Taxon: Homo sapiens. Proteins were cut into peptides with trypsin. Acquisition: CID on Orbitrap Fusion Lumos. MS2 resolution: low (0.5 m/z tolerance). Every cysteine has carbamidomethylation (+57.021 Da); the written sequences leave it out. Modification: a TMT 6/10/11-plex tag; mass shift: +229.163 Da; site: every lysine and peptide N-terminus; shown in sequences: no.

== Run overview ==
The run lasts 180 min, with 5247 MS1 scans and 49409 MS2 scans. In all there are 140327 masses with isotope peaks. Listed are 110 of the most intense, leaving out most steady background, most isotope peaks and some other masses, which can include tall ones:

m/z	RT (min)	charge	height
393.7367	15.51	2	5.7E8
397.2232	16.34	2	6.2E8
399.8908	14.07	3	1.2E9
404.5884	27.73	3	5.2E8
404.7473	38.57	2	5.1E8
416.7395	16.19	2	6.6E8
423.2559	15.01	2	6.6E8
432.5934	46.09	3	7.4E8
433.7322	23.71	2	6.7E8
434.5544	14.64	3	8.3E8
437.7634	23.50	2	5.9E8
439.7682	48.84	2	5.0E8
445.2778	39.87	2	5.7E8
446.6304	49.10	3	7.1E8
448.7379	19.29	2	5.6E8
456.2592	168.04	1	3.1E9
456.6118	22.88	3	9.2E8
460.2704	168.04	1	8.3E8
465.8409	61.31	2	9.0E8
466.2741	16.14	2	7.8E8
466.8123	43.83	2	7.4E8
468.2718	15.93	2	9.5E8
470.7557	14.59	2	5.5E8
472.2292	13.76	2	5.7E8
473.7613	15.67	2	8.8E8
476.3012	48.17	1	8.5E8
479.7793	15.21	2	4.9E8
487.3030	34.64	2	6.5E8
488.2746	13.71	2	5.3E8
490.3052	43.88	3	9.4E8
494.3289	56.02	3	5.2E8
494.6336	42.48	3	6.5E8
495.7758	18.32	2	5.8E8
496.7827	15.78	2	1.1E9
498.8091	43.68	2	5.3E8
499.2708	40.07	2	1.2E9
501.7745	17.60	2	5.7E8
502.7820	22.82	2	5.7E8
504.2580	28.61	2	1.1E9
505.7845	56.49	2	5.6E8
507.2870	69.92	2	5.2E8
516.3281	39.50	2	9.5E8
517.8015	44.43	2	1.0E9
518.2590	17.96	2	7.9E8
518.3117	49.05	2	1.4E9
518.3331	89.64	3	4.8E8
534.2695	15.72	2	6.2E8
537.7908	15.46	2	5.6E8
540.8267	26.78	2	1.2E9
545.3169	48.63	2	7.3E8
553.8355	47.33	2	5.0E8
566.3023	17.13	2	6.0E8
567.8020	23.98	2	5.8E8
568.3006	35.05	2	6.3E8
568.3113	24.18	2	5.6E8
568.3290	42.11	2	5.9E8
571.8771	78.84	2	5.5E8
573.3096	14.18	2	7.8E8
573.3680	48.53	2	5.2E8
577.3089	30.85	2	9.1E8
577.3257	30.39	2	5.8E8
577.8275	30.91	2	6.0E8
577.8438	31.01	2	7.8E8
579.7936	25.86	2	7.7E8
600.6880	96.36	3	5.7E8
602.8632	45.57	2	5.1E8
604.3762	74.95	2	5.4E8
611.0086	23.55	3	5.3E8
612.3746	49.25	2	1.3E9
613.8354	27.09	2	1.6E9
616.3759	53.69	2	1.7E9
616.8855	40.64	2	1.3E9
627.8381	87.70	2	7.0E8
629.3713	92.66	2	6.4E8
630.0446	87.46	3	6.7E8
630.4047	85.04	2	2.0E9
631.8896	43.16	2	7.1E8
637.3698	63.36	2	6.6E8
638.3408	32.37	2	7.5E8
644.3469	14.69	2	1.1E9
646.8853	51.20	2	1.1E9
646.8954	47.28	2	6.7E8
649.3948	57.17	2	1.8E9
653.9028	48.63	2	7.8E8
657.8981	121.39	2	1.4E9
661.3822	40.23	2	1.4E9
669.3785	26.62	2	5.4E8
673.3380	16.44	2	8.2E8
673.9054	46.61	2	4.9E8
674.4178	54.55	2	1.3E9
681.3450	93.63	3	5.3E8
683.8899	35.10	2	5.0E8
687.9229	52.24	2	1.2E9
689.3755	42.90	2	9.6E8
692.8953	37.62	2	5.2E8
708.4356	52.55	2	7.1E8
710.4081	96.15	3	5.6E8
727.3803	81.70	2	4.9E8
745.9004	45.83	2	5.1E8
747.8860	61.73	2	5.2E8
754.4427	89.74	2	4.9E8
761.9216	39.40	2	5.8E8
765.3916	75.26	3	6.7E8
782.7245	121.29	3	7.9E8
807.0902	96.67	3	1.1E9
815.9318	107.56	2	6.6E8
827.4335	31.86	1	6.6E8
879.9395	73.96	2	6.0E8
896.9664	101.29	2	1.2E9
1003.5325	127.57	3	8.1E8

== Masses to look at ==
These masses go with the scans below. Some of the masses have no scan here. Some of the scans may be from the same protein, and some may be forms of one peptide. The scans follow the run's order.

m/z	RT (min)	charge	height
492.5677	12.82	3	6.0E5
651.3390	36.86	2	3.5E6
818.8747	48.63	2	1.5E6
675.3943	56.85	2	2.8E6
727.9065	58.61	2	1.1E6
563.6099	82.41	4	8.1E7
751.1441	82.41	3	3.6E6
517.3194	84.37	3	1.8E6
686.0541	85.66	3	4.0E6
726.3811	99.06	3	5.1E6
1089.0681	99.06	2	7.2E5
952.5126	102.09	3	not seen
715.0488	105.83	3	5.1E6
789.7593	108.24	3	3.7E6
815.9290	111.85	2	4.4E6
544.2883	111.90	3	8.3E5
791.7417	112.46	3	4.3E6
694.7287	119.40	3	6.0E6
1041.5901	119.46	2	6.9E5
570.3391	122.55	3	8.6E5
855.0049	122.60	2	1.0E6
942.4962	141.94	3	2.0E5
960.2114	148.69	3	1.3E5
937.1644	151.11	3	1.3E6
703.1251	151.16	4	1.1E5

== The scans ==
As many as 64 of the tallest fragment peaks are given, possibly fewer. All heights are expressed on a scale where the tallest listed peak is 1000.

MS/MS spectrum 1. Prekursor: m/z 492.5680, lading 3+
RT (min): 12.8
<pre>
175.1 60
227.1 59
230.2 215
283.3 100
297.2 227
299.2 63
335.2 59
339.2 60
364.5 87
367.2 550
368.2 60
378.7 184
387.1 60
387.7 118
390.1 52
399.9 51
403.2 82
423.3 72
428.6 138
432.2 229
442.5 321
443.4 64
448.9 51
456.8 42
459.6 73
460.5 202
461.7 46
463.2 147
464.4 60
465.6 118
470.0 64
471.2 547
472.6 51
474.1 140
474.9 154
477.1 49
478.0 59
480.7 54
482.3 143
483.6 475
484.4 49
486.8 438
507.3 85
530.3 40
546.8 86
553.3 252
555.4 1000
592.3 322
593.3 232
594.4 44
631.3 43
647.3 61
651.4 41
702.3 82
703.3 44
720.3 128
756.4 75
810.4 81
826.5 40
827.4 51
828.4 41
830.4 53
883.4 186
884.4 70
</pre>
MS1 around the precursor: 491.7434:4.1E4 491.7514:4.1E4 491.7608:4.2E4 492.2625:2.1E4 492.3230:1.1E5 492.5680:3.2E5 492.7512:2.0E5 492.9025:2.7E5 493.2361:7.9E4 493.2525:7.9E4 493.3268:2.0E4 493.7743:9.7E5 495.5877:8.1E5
Sequence: HPEYQEQCR
Confidence: confident, 99%
Fragment matches:
555.4 → y8 2+
367.2 → b1
486.8 → parent-H2O 3+
592.3 → y4
442.5 → y6 2+
883.4 → y6
378.7 → b4 2+
463.2 → y3
720.3 → y5
702.3 → y5-H2O
756.4 → b4
175.1 → y1
339.2 → a1
368.2 → b1 isotope
335.2 → y2
651.4 → b8 2+

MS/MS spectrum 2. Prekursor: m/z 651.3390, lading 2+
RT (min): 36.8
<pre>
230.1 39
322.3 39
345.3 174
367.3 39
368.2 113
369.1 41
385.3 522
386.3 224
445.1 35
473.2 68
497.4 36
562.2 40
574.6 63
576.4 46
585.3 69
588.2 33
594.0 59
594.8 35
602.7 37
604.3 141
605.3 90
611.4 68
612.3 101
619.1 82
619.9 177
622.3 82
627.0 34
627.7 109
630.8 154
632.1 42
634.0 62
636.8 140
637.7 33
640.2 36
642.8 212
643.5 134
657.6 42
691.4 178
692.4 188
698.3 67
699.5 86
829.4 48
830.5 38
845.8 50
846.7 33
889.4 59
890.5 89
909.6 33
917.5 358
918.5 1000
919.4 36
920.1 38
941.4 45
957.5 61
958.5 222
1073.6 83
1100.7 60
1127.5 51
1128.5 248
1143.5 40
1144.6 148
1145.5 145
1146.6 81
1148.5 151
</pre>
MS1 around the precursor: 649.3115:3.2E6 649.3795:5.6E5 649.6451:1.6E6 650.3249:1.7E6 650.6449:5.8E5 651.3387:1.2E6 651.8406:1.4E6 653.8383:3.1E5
Sequence: DQMSPEPIR
Confidence: confident, 99%
Fragment matches:
385.3 → y3
917.5 → b6
691.4 → b4
345.3 → b1
604.3 → b3
368.2 → y3-NH3
473.2 → b2
611.4 → y5
698.3 → y6
957.5 → y8
889.4 → a6
1127.5 → b8
829.4 → y7
576.4 → a3
369.1 → y3-NH3 isotope
367.3 → y3-H2O
497.4 → y4-NH3

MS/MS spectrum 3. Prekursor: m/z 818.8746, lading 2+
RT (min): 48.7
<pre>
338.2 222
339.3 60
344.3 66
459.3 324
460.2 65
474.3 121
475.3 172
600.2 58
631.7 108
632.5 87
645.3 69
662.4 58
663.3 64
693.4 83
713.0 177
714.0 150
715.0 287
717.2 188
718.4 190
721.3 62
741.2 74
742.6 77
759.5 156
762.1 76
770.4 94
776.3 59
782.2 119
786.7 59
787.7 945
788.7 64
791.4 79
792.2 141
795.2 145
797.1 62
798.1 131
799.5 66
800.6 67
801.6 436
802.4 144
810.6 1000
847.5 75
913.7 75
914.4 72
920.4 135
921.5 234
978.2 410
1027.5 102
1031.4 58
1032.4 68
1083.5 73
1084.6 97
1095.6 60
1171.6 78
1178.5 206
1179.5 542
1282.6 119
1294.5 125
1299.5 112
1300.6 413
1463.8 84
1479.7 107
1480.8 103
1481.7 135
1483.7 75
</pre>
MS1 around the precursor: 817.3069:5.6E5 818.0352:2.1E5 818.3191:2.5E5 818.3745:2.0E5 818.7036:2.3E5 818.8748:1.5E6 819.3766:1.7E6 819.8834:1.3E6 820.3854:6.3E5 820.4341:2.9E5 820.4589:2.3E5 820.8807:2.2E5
Sequence: NDFNAEYSEYR
Confidence: confident, 99%
Fragment matches:
459.3 → y7 2+ or b2
338.2 → y2
1178.5 → y9
717.2 → y5
920.4 → b6
1282.6 → b9-NH3
1299.5 → b9
791.4 → b5
1083.5 → b7
344.3 → b1
1031.4 → y8

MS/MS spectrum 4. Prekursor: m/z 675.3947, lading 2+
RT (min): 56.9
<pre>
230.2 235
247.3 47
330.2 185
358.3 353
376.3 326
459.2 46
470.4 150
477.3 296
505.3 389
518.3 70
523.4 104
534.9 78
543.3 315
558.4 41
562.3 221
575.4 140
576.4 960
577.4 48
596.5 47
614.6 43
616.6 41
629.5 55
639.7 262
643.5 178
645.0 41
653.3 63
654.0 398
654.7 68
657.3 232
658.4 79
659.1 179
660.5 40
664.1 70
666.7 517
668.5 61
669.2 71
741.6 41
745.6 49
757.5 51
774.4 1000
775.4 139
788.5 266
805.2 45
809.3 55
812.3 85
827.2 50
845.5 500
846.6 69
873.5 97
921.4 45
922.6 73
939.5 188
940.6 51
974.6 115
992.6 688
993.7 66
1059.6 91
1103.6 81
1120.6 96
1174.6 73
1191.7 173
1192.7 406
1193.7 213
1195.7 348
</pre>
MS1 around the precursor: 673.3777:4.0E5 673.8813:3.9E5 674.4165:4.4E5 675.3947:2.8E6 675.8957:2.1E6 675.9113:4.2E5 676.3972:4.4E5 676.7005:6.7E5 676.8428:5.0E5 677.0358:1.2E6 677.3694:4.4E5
Sequence: QFGPDVTK
Confidence: confident, 99%
Fragment matches:
774.4 → b5
576.4 → y3
992.6 → y7
666.7 → parent-H2O 2+
845.5 → y6
505.3 → b2
358.3 → b1
376.3 → y1
477.3 → y2 or a2
788.5 → y5
562.3 → b3
330.2 → a1
775.4 → b5 isotope
974.6 → b7 or y7-H2O
873.5 → b6
846.6 → y6 isotope
993.7 → y7 isotope
757.5 → b5-NH3
577.4 → y3 isotope
558.4 → y3-H2O

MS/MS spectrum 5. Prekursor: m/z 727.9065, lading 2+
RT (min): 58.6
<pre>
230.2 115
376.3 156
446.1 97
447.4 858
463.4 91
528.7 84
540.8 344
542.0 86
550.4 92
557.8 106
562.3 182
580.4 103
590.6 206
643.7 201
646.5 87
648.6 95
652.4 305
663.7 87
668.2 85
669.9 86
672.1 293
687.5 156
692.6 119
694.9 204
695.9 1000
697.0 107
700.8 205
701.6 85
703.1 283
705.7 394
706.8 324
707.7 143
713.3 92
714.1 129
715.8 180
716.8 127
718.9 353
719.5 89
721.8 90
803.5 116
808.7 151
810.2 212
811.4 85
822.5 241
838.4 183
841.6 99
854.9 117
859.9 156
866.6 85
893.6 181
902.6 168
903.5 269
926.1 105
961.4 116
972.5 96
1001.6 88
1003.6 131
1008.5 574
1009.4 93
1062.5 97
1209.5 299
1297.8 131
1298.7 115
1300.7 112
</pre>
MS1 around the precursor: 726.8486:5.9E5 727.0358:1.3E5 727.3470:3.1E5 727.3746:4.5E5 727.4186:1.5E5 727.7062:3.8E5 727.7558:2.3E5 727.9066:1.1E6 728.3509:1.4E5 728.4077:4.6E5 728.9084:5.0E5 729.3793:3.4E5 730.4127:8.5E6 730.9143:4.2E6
Sequence: YCVAVADAK
Confidence: confident, 99%
Fragment matches:
447.4 → y2
1008.5 → b7
718.9 → parent-H2O 2+
652.4 → b3
822.5 → b5
562.3 → y3
893.6 → b6
902.6 → y7
376.3 → y1
803.5 → y6
1062.5 → y8
1009.4 → b7 isotope

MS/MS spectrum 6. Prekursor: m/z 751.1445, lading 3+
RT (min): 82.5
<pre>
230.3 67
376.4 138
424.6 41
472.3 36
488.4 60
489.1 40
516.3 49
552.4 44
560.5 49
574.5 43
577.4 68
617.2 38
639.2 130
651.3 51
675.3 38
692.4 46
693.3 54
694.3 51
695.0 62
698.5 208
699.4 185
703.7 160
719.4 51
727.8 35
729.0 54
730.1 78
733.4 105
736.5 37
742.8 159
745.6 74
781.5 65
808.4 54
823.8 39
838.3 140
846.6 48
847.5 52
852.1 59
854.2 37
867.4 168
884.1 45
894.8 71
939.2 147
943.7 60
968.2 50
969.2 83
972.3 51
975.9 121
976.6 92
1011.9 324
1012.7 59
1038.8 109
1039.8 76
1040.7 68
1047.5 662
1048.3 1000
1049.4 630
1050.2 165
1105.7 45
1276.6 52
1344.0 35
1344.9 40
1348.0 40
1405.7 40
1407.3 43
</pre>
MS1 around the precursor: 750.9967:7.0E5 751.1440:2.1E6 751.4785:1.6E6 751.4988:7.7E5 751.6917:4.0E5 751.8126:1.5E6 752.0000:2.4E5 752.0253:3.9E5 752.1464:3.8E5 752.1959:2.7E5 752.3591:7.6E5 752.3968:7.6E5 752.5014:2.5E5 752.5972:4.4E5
Sequence: AYINKVEELKK
Confidence: confident, 99%
Fragment matches:
703.7 → b8 2+
838.3 → y8 2+
376.4 → y1
639.2 → b7 2+
975.9 → y4
733.4 → y2
894.8 → y9 2+
577.4 → b3
488.4 → y4 2+
846.6 → y3
574.5 → b6 2+
1405.7 → b8

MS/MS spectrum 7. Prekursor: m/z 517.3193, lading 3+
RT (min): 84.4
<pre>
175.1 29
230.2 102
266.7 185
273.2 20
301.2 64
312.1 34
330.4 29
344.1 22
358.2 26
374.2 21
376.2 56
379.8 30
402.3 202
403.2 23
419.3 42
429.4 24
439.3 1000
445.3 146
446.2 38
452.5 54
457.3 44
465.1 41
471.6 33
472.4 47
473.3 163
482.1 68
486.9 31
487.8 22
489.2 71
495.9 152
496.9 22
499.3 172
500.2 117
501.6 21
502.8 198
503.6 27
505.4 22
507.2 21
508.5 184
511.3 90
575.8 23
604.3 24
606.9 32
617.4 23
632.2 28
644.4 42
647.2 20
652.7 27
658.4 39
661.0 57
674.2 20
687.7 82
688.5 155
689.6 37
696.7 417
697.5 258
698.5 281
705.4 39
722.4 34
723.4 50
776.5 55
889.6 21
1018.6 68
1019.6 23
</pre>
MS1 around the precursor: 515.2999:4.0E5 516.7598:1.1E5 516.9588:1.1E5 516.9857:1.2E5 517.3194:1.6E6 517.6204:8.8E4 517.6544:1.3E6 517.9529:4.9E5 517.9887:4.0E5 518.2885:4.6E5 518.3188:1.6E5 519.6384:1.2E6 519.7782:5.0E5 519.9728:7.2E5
Sequence: GGLFTALEKR
Confidence: confident, 99%
Fragment matches:
439.3 → b3-H2O
266.7 → y2 2+
688.5 → b9 2+
445.3 → b7 2+
511.3 → parent-H2O 3+
1018.6 → b8
776.5 → b6
457.3 → b3
705.4 → b5
175.1 → y1
429.4 → a3
604.3 → b4
1019.6 → b8 isotope
889.6 → b7

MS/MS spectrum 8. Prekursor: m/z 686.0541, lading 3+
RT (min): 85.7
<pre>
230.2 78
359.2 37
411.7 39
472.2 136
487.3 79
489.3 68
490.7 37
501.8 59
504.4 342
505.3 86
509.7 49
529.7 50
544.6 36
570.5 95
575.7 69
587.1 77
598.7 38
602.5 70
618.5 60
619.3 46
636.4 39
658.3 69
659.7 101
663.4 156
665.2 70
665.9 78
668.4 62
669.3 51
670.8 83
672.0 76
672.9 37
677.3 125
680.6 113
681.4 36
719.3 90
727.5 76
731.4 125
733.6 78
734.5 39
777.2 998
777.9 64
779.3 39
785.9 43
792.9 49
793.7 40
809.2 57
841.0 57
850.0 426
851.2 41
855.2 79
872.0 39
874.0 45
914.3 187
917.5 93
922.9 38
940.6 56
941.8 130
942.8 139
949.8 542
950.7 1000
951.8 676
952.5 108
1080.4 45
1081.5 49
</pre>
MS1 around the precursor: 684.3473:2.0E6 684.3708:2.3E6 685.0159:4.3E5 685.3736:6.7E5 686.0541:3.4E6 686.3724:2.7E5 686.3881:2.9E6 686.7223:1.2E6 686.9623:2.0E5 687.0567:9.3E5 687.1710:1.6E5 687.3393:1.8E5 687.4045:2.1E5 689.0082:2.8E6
Sequence: ELMQWYKDQK
Confidence: confident, 99%
Fragment matches:
777.2 → b8 2+
850.0 → y9 2+
504.4 → y2
663.4 → y6 2+
472.2 → b2
731.4 → b4
570.5 → y5 2+
917.5 → b5
719.3 → b7 2+
505.3 → y2 isotope
487.3 → y2-NH3
727.5 → y7 2+
792.9 → y8 2+
619.3 → y3
359.2 → b1

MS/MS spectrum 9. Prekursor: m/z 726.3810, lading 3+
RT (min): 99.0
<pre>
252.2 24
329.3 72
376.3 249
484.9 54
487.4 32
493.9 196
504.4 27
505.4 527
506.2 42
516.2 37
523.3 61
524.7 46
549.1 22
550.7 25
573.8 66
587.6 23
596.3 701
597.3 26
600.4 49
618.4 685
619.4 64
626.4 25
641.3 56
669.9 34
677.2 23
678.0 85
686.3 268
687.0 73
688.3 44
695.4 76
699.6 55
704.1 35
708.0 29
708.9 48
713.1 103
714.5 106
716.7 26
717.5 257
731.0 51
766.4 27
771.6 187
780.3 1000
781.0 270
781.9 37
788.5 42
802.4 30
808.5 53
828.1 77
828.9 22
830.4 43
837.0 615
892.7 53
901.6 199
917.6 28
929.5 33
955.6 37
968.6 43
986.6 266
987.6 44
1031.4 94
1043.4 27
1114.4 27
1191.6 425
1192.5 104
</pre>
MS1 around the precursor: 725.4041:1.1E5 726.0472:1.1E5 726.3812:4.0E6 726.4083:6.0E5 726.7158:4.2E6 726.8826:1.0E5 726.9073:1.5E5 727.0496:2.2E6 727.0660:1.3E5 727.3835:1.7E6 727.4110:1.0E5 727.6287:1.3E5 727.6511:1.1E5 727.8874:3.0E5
Sequence: VPDFNDNCPTAVLEK
Confidence: confident, 99%
Fragment matches:
780.3 → b12 2+
596.3 → b8 2+
618.4 → y3
837.0 → b13 2+
505.4 → y2
1191.6 → b8
686.3 → b10-H2O 2+
986.6 → y7
717.5 → y4
376.3 → y1
901.6 → b14 2+
493.9 → y7 2+
1192.5 → b8 isotope
1031.4 → b7
695.4 → b10 2+
329.3 → b1
573.8 → y8 2+
619.4 → y3 isotope
523.3 → b3-H2O
731.0 → b11 2+
600.4 → y3-H2O
987.6 → y7 isotope
968.6 → y7-H2O
788.5 → y5
506.2 → y2 isotope
487.4 → y2-H2O
802.4 → b5
917.6 → b6

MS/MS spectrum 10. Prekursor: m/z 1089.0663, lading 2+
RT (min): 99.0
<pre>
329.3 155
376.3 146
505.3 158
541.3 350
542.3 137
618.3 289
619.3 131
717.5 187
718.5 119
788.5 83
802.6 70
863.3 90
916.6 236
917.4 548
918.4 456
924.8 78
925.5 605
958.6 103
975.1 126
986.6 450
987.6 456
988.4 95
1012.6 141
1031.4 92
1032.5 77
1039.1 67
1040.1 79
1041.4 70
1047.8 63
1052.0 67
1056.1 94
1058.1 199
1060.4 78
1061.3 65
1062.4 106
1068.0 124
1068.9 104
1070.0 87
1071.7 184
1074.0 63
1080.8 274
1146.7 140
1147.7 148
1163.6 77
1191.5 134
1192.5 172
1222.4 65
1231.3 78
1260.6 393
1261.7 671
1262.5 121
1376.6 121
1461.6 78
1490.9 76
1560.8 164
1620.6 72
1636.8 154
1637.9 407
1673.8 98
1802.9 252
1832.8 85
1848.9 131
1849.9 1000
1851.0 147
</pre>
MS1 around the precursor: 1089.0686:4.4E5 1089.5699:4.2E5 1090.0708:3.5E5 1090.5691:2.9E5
Same neutral mass as scan 9, at another charge and at about the same time. The peaks in common include scan 9's b7, b8, y1, y2, y3, y4, y5 and y7.
Sequence: VPDFNDNCPTAVLEK
Confidence: confident, 99%
Fragment matches:
917.4 → b6
986.6 → y7
1260.6 → y9
541.3 → b3
618.3 → y3
1080.8 → parent-NH3 2+
717.5 → y4
505.3 → y2
329.3 → b1
1636.8 → y12
376.3 → y1
1146.7 → y8
542.3 → b3 isotope
1191.5 → b8
619.3 → y3 isotope
1848.9 → y14
1031.4 → b7
788.5 → y5
924.8 → y14 2+
1032.5 → b7 isotope
1163.6 → a8
802.6 → b5

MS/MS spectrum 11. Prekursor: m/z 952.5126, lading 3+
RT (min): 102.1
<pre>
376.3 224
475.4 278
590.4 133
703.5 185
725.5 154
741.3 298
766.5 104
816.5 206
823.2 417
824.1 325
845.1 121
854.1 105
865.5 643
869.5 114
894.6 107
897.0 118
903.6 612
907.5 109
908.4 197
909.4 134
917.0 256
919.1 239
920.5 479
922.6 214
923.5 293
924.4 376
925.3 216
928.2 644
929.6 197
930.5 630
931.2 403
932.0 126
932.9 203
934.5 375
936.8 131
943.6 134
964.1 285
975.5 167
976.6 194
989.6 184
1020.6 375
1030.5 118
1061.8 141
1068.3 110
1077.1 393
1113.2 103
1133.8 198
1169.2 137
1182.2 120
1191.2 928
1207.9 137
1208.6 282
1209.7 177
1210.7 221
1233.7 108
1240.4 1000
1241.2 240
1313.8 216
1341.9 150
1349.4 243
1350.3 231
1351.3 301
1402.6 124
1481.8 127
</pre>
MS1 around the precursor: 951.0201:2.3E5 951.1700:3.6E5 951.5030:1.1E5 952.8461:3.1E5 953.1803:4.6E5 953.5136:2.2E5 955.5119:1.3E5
Sequence: CEMEQQNQEYKILLDVK
Confidence: confident, 99%
Fragment matches:
1240.4 → b16 2+
1191.2 → b15 2+
823.2 → y16 3+
1077.1 → b13 2+
1020.6 → b12 2+
964.1 → b11 2+
475.4 → y2
376.3 → y1
816.5 → y5
1133.8 → b14 2+
929.6 → y6
703.5 → y4
975.5 → y12 2+
725.5 → y8 2+
1169.2 → y15 2+
590.4 → y3
1182.2 → b15-H2O 2+
1068.3 → b13-H2O 2+
907.5 → b5
1233.7 → y16 2+
854.1 → y10 2+

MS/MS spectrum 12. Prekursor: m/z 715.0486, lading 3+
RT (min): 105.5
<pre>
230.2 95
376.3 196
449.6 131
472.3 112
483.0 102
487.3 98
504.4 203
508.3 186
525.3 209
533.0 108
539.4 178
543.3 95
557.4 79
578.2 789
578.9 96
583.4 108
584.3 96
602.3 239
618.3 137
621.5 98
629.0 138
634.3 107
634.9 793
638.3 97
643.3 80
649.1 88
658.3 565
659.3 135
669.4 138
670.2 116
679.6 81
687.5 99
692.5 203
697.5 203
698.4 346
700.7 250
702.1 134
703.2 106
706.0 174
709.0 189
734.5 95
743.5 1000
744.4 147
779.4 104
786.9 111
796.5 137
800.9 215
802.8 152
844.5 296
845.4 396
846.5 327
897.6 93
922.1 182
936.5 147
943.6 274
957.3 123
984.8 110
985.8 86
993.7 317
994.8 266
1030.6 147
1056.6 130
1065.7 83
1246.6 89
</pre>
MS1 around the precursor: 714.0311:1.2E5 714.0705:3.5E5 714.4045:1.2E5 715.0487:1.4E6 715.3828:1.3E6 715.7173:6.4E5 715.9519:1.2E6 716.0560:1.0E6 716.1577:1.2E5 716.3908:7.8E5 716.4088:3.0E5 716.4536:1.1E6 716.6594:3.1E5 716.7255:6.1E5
Sequence: ALEDWVSSETSALPRPR
Confidence: confident, 99%
Fragment matches:
743.5 → y13 2+
658.3 → b4
844.5 → b5
943.6 → b6
800.9 → y14 2+ or b13-H2O 2+
525.3 → y4
508.3 → y4-NH3
922.1 → y16 2+
936.5 → b15 2+
1030.6 → b7
796.5 → y7
659.3 → b4 isotope
449.6 → y8 2+
779.4 → y7-NH3
638.3 → y5
543.3 → b3
897.6 → y8
1246.6 → b9
557.4 → y10 2+

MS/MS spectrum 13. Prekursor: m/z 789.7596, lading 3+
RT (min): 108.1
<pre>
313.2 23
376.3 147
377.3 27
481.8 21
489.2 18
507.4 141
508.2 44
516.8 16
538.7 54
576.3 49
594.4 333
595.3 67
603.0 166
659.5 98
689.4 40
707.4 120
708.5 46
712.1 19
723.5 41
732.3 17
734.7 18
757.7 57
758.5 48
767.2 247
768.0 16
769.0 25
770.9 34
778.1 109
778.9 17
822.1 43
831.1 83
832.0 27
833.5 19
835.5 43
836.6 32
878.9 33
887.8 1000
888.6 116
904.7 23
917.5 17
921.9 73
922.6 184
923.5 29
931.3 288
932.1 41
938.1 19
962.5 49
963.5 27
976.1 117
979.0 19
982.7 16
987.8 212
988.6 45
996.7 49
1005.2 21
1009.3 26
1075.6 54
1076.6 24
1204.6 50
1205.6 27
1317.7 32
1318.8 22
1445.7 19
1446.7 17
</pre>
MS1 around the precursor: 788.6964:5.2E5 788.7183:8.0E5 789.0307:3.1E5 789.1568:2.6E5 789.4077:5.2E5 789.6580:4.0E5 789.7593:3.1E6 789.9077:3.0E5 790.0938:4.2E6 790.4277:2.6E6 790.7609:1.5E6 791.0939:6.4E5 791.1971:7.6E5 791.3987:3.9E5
Sequence: TM[Oxidation]QNLEIELQSQLSMK
Confidence: confident, 99%
Fragment matches:
887.8 → b13 2+
594.4 → y3
931.3 → b14 2+
767.2 → b11 2+
987.8 → b15-H2O 2+
922.6 → y6
603.0 → b8 2+
376.3 → y1
507.4 → y2
707.4 → y4
659.5 → b9 2+
831.1 → b12 2+
595.3 → y3 isotope
1075.6 → b7
1204.6 → b8
996.7 → b15 2+
962.5 → b6
576.3 → y3-H2O
708.5 → y4 isotope
508.2 → y2 isotope
835.5 → y5
723.5 → b10 2+
689.4 → y4-H2O
1317.7 → b9
923.5 → y6 isotope
1205.6 → b8 isotope
963.5 → b6 isotope
377.3 → y1 isotope
1076.6 → b7 isotope
1318.8 → b9 isotope
833.5 → b5

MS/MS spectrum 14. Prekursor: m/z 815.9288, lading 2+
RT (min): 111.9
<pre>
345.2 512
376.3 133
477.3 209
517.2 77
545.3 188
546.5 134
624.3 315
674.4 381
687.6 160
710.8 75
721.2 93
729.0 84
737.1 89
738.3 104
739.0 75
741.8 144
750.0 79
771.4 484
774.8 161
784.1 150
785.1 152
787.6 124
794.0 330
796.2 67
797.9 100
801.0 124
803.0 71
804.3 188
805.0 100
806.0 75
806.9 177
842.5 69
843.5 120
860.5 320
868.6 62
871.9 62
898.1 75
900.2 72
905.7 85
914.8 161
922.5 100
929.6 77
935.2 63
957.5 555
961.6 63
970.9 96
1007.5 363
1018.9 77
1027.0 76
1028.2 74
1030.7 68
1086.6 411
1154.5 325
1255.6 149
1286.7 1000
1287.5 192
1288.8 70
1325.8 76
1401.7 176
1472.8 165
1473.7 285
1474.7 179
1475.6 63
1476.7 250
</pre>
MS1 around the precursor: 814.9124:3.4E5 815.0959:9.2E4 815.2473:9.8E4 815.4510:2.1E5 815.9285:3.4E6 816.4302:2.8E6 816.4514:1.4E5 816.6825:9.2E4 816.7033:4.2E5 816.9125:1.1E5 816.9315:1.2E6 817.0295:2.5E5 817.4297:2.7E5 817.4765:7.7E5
Sequence: DAEEWFFTK
Confidence: confident, 99%
Fragment matches:
1286.7 → y8
957.5 → y5
345.2 → b1
771.4 → y4
1086.6 → y6
674.4 → b4
1007.5 → b6
1154.5 → b7
860.5 → b5
624.3 → y3
477.3 → y2
1287.5 → y8 isotope
545.3 → b3
806.9 → parent-H2O 2+
1255.6 → b8
376.3 → y1
517.2 → a3
842.5 → b5-H2O

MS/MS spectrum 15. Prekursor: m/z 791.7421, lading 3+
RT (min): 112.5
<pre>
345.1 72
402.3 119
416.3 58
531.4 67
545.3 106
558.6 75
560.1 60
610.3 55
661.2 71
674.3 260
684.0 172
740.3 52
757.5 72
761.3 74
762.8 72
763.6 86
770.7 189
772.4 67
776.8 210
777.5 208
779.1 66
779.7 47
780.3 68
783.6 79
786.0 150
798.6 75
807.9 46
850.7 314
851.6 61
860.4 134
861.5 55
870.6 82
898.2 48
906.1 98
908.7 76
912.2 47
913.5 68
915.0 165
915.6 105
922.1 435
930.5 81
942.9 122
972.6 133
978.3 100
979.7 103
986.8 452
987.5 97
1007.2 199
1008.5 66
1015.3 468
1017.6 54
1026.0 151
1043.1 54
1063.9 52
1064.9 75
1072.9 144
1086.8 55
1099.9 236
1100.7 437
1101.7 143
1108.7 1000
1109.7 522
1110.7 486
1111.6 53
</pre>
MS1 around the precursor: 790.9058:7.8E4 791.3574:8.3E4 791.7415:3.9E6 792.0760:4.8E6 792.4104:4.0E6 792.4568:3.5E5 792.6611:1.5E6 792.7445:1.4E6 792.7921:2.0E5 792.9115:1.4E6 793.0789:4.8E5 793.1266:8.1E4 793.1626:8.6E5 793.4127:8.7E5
Compared with scan 14, this peptide measures about 742.36 Da heavier. The peaks in common include that scan's b1, b3, b4 and b5.
Sequence: DAEEWFFTKTEELNR
Confidence: confident, 99%
Fragment matches:
1015.3 → y14 2+
986.8 → b12 2+
922.1 → b11 2+
850.7 → y11 2+
674.3 → b4
1099.9 → b14 2+
684.0 → y9 2+
915.0 → y12 2+
786.0 → parent-H2O 3+
860.4 → b5
402.3 → y3
545.3 → b3
979.7 → y13 2+
906.1 → y12-H2O 2+
761.3 → y6
757.5 → y10 2+
345.1 → b1
531.4 → y4
560.1 → y7 2+
416.3 → b2
861.5 → b5 isotope
1043.1 → b13 2+

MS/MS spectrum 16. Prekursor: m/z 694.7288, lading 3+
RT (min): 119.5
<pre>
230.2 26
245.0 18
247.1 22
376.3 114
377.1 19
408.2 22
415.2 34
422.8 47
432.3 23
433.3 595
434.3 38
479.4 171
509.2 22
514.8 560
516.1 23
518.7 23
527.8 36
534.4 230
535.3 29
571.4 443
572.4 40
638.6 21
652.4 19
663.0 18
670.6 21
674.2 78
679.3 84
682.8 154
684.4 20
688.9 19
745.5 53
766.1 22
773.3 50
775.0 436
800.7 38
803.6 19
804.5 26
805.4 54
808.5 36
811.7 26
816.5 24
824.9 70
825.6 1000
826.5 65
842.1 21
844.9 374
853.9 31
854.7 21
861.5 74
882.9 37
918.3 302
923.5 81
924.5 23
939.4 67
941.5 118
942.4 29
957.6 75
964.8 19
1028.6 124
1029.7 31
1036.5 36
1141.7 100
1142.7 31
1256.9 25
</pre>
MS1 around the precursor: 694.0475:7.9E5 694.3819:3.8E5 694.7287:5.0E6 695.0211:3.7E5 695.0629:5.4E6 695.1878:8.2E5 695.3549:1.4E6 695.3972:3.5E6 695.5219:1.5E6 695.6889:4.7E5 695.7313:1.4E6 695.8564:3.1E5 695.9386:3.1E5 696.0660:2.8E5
Sequence: TITAEVLAIDEYTGK
Confidence: confident, 99%
Fragment matches:
825.6 → b13 2+
433.3 → y2
514.8 → b8 2+
571.4 → b9 2+
775.0 → b12 2+
844.9 → b14-H2O 2+
534.4 → y3
479.4 → b7 2+
1028.6 → b8
941.5 → y6
376.3 → y1
1141.7 → b9
679.3 → y4-H2O
923.5 → y6-H2O
957.6 → b7
745.5 → b5
434.3 → y2 isotope
527.8 → y7 2+
808.5 → y5-H2O
1142.7 → b9 isotope
853.9 → b14 2+
1029.7 → b8 isotope
535.3 → y3 isotope
942.4 → y6 isotope
684.4 → b11-H2O 2+
377.1 → y1 isotope

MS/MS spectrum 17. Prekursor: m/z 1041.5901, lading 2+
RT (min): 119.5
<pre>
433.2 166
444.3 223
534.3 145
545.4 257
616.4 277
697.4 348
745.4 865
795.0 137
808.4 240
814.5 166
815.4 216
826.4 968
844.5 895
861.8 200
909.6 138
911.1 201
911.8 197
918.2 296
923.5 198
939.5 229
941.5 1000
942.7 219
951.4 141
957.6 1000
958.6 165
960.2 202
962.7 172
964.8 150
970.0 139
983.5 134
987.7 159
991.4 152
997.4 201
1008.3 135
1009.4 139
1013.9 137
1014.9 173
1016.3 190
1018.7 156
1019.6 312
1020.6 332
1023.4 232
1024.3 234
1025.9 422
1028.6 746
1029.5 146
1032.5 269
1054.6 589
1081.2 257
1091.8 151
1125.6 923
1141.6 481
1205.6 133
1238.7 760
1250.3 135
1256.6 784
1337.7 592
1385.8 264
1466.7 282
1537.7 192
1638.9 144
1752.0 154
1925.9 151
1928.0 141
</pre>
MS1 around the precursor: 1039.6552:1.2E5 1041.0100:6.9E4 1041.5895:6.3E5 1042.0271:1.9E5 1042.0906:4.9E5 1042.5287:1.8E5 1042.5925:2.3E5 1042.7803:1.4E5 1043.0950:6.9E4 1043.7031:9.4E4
Same neutral mass as scan 16, in a different charge state and at about the same time. The peaks in common include that scan's b5, b7, b8, b9, y2, y3 and y6.
Sequence: TITAEVLAIDEYTGK
Confidence: confident, 99%
Fragment matches:
941.5 → y6
957.6 → b7
826.4 → y5
1125.6 → y8
844.5 → b6
745.4 → b5
1256.6 → b10
1238.7 → y9
1028.6 → b8
1337.7 → y10
1054.6 → y7
1141.6 → b9
697.4 → y4
1466.7 → y11
616.4 → b4
1032.5 → parent-H2O 2+
1385.8 → b11
545.4 → b3
808.4 → y5-H2O
939.5 → b7-H2O
444.3 → b2
923.5 → y6-H2O
1537.7 → y12
433.2 → y2
958.6 → b7 isotope
1752.0 → y14
1029.5 → b8 isotope
534.3 → y3
1638.9 → y13

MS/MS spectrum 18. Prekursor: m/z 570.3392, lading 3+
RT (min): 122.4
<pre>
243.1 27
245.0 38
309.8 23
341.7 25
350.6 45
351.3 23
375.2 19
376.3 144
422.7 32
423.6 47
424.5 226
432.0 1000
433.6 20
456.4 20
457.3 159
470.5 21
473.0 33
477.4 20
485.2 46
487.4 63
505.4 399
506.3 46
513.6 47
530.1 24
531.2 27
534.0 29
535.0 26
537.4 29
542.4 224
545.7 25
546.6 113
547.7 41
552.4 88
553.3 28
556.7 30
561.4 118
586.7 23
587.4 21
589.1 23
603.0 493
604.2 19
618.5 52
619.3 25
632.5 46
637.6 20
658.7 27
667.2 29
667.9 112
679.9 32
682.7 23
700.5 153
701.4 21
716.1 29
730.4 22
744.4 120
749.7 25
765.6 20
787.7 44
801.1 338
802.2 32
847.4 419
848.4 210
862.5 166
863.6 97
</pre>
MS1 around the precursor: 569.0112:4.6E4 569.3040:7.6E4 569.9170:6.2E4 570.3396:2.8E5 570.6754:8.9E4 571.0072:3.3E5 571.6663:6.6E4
Sequence: AAQSLFPFIEK
Confidence: confident, 99%
Fragment matches:
432.0 → y5 2+
603.0 → b9 2+
847.4 → b6
505.4 → y2
424.5 → b6 2+
848.4 → b6 isotope
862.5 → y5
700.5 → b5
376.3 → y1
546.6 → b8 2+
863.6 → y5 isotope
618.5 → y3
506.3 → y2 isotope
619.3 → y3 isotope
701.4 → b5 isotope
587.4 → b4
765.6 → y4

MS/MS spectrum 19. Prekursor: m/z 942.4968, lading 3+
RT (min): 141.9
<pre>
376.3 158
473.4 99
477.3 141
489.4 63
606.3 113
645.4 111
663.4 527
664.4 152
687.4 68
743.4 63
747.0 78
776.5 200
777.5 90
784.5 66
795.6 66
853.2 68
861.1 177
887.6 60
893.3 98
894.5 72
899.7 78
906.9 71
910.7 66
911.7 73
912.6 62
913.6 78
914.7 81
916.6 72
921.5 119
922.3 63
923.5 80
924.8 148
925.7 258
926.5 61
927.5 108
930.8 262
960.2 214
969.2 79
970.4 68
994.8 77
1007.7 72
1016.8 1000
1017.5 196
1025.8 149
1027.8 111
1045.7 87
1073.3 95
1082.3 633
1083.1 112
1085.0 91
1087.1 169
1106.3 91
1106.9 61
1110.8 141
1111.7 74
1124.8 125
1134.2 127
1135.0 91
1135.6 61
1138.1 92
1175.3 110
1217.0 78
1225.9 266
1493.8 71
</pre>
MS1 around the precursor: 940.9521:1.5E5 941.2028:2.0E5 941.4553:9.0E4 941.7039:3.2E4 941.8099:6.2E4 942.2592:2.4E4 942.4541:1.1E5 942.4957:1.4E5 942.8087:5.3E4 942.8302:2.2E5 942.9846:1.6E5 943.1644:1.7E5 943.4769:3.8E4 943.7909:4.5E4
Sequence: LLASEGSTM[Oxidation]DEIDLESILGETK
Confidence: fairly confident, 90%
Fragment matches:
1016.8 → b17-H2O 2+
1082.3 → b18 2+
663.4 → y4
1225.9 → b21 2+
925.7 → b15 2+
960.2 → b16-H2O 2+
776.5 → y5
861.1 → b14 2+
376.3 → y1
664.4 → y4 isotope
1025.8 → b17 2+
1110.8 → b19 2+
477.3 → y2
606.3 → y3
645.4 → y4-H2O
1175.3 → b20 2+
1073.3 → b18-H2O 2+
777.5 → y5 isotope
969.2 → b16 2+
747.0 → b12 2+
916.6 → b15-H2O 2+
795.6 → b13-H2O 2+
743.4 → b5
1135.6 → b9
887.6 → b7

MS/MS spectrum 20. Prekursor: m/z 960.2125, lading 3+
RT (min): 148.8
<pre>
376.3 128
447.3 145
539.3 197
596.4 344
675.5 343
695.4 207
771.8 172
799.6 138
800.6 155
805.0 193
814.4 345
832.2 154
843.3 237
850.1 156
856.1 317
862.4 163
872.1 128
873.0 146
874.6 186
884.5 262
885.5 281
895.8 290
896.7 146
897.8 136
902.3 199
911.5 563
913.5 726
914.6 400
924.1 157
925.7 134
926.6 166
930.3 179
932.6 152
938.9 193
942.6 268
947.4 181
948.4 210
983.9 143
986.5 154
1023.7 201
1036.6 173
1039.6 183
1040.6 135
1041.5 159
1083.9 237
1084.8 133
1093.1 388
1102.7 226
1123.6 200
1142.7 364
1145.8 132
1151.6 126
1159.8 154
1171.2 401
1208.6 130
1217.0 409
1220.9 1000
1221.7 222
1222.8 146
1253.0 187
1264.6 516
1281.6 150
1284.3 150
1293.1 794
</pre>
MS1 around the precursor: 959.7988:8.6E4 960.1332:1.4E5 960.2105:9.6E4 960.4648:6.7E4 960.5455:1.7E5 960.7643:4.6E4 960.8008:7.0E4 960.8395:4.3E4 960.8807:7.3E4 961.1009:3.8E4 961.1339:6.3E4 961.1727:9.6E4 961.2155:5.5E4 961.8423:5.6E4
Sequence: VANQASLPLVDFIIQNGGHLDAK
Confidence: confident, 99%
Fragment matches:
913.5 → b7
1217.0 → b21 2+
914.6 → b7 isotope
675.5 → y4
856.1 → b14 2+
1083.9 → y18 2+
1102.7 → b19 2+
695.4 → b5-H2O
1123.6 → b9
771.8 → y12 2+
926.6 → y7
800.6 → b6
1281.6 → y10
447.3 → y2
983.9 → y16 2+
799.6 → b13 2+
376.3 → y1
1151.6 → y9-NH3

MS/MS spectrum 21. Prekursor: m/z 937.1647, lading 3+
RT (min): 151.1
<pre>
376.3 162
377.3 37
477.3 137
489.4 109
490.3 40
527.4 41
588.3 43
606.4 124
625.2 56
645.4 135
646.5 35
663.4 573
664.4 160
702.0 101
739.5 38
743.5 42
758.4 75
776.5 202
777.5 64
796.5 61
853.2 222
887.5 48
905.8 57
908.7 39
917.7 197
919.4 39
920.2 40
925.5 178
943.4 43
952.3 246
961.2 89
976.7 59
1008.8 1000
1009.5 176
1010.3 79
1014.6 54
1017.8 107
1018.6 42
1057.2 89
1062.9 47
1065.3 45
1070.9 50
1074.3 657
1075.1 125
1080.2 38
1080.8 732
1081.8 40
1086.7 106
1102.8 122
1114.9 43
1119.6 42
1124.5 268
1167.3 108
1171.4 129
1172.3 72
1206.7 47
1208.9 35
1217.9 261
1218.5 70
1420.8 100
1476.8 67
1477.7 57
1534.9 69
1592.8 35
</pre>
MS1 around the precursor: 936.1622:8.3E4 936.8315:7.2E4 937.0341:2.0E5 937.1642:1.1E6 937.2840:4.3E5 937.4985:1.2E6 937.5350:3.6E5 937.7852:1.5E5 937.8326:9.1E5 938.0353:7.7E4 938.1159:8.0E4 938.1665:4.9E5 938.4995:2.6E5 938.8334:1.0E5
Relative to scan 19, this peptide measures about 16.00 Da lighter. Shared peaks include that scan's b5, b7, y1, y2, y3, y4 and y5. Moved by the same mass, divided by the ion's charge: scan 19's b9 to 1119.6, b14 2+ to 853.2, b15 2+ to 917.7, b16 2+ to 961.2, b17 2+ to 1017.8.
Sequence: LLASEGSTMDEIDLESILGETK
Confidence: confident, 99%
Fragment matches:
1008.8 → b17-H2O 2+
1074.3 → b18 2+
663.4 → y4
1217.9 → b21 2+
853.2 → b14 2+
776.5 → y5
917.7 → b15 2+
376.3 → y1
664.4 → y4 isotope
477.3 → y2
645.4 → y4-H2O
606.4 → y3
1102.8 → b19 2+
1167.3 → b20 2+
1017.8 → b17 2+
961.2 → b16 2+
758.4 → y5-H2O
1476.8 → b12
777.5 → y5 isotope
796.5 → b13 2+
976.7 → y7
1477.7 → b12 isotope
887.5 → b7
1206.7 → a10
588.3 → y3-H2O
743.5 → b5
1119.6 → b9
527.4 → b3
377.3 → y1 isotope

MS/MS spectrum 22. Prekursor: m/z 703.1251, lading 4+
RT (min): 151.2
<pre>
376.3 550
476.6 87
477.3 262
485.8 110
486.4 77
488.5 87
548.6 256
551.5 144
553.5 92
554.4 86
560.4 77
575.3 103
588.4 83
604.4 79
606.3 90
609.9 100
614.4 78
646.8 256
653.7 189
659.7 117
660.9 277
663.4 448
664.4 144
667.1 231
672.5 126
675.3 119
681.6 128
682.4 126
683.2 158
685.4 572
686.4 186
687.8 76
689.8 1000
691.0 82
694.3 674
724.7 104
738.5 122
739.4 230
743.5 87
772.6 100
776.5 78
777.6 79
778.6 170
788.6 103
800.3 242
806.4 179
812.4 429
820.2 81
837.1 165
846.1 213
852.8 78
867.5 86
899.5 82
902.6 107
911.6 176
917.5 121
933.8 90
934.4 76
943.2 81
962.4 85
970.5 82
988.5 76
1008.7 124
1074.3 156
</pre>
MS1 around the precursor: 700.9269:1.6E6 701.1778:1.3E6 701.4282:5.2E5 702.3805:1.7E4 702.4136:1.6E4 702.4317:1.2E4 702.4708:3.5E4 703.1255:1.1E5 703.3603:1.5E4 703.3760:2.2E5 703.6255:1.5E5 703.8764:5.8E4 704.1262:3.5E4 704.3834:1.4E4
Same neutral mass as scan 21, in a different charge state and at about the same time. Recurring here: scan 21's b14 2+, b15 2+, b18 2+, y1, y2, y3, y4 and y5.
Sequence: LLASEGSTMDEIDLESILGETK
Confidence: confident, 99%
Fragment matches:
376.3 → y1
663.4 → y4
477.3 → y2
846.1 → y13 2+
911.6 → y14 2+
1074.3 → b18 2+
664.4 → y4 isotope
682.4 → b11 2+
917.5 → b15 2+
788.6 → y12 2+
553.5 → y8 2+
606.3 → y3
743.5 → b5
588.4 → y3-H2O
970.5 → b8-H2O
852.8 → b14 2+
614.4 → b4
776.5 → y5
560.4 → b9 2+
988.5 → b8

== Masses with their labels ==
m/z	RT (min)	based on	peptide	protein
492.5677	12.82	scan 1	HPEYQEQCR	CYP4F11
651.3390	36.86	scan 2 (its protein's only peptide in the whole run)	DQMSPEPIR	DAPP1 (rests on one peptide)
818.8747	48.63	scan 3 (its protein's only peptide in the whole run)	NDFNAEYSEYR	ELL (rests on one peptide)
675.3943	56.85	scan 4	QFGPDVTK	PPP5C
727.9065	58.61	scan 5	YCVAVADAK	SUGT1
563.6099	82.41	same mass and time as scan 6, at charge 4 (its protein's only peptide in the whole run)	AYINKVEELKK	DBI (rests on one peptide)
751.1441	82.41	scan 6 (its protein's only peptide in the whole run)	AYINKVEELKK	DBI (rests on one peptide)
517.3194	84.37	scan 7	GGLFTALEKR	CHD1L
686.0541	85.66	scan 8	ELMQWYKDQK	PPP5C
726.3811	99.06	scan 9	VPDFNDNCPTAVLEK	DSG3
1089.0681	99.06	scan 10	VPDFNDNCPTAVLEK	DSG3
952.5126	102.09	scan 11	CEMEQQNQEYKILLDVK	KRT14 (or a close relative)
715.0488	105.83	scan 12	ALEDWVSSETSALPRPR	DCAF8
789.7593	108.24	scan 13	TM[Oxidation]QNLEIELQSQLSMK	KRT14 (or a close relative)
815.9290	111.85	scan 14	DAEEWFFTK	KRT14 (or a close relative)
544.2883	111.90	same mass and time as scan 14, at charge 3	DAEEWFFTK	KRT14 (or a close relative)
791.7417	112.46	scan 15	DAEEWFFTKTEELNR	KRT14 (or a close relative)
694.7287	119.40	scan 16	TITAEVLAIDEYTGK	DSG3
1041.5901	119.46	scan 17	TITAEVLAIDEYTGK	DSG3
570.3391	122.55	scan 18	AAQSLFPFIEK	ASAP3
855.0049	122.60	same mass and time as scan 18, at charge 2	AAQSLFPFIEK	ASAP3
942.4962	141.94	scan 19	LLASEGSTM[Oxidation]DEIDLESILGETK	CHD1L
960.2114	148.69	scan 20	VANQASLPLVDFIIQNGGHLDAK	ASAP3
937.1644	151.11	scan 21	LLASEGSTMDEIDLESILGETK	CHD1L
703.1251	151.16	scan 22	LLASEGSTMDEIDLESILGETK	CHD1L

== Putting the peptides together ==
- Scans 4 and 8: 2 peptides of Serine/threonine-protein phosphatase 5 (PPP5C, P53041). These scans cover residues 193-202 and 405-412 of its 499 residues.
- Scans 7, 19, 21 and 22: 2 peptides of Chromodomain-helicase-DNA-binding protein 1-like (CHD1L, Q86WJ1). These scans cover residues 525-546 and 749-758 of its 897 residues.
- Scans 9, 10, 16 and 17: 2 peptides of Desmoglein-3 (DSG3, P32926). These scans cover residues 461-475 and 485-499 of its 999 residues.
- Scans 11, 13, 14 and 15: 4 peptides of Keratin, type I cytoskeletal 14 (KRT14, P02533). These scans cover residues 301-315, 337-352 and 389-405 of its 472 residues. 1 of the peptides could also come from a close relative.
- Scans 18 and 20: 2 peptides of Arf-GAP with SH3 domain, ANK repeat and PH domain-containing protein 3 (ASAP3, Q8TDY4). These scans cover residues 232-242 and 596-618 of its 903 residues.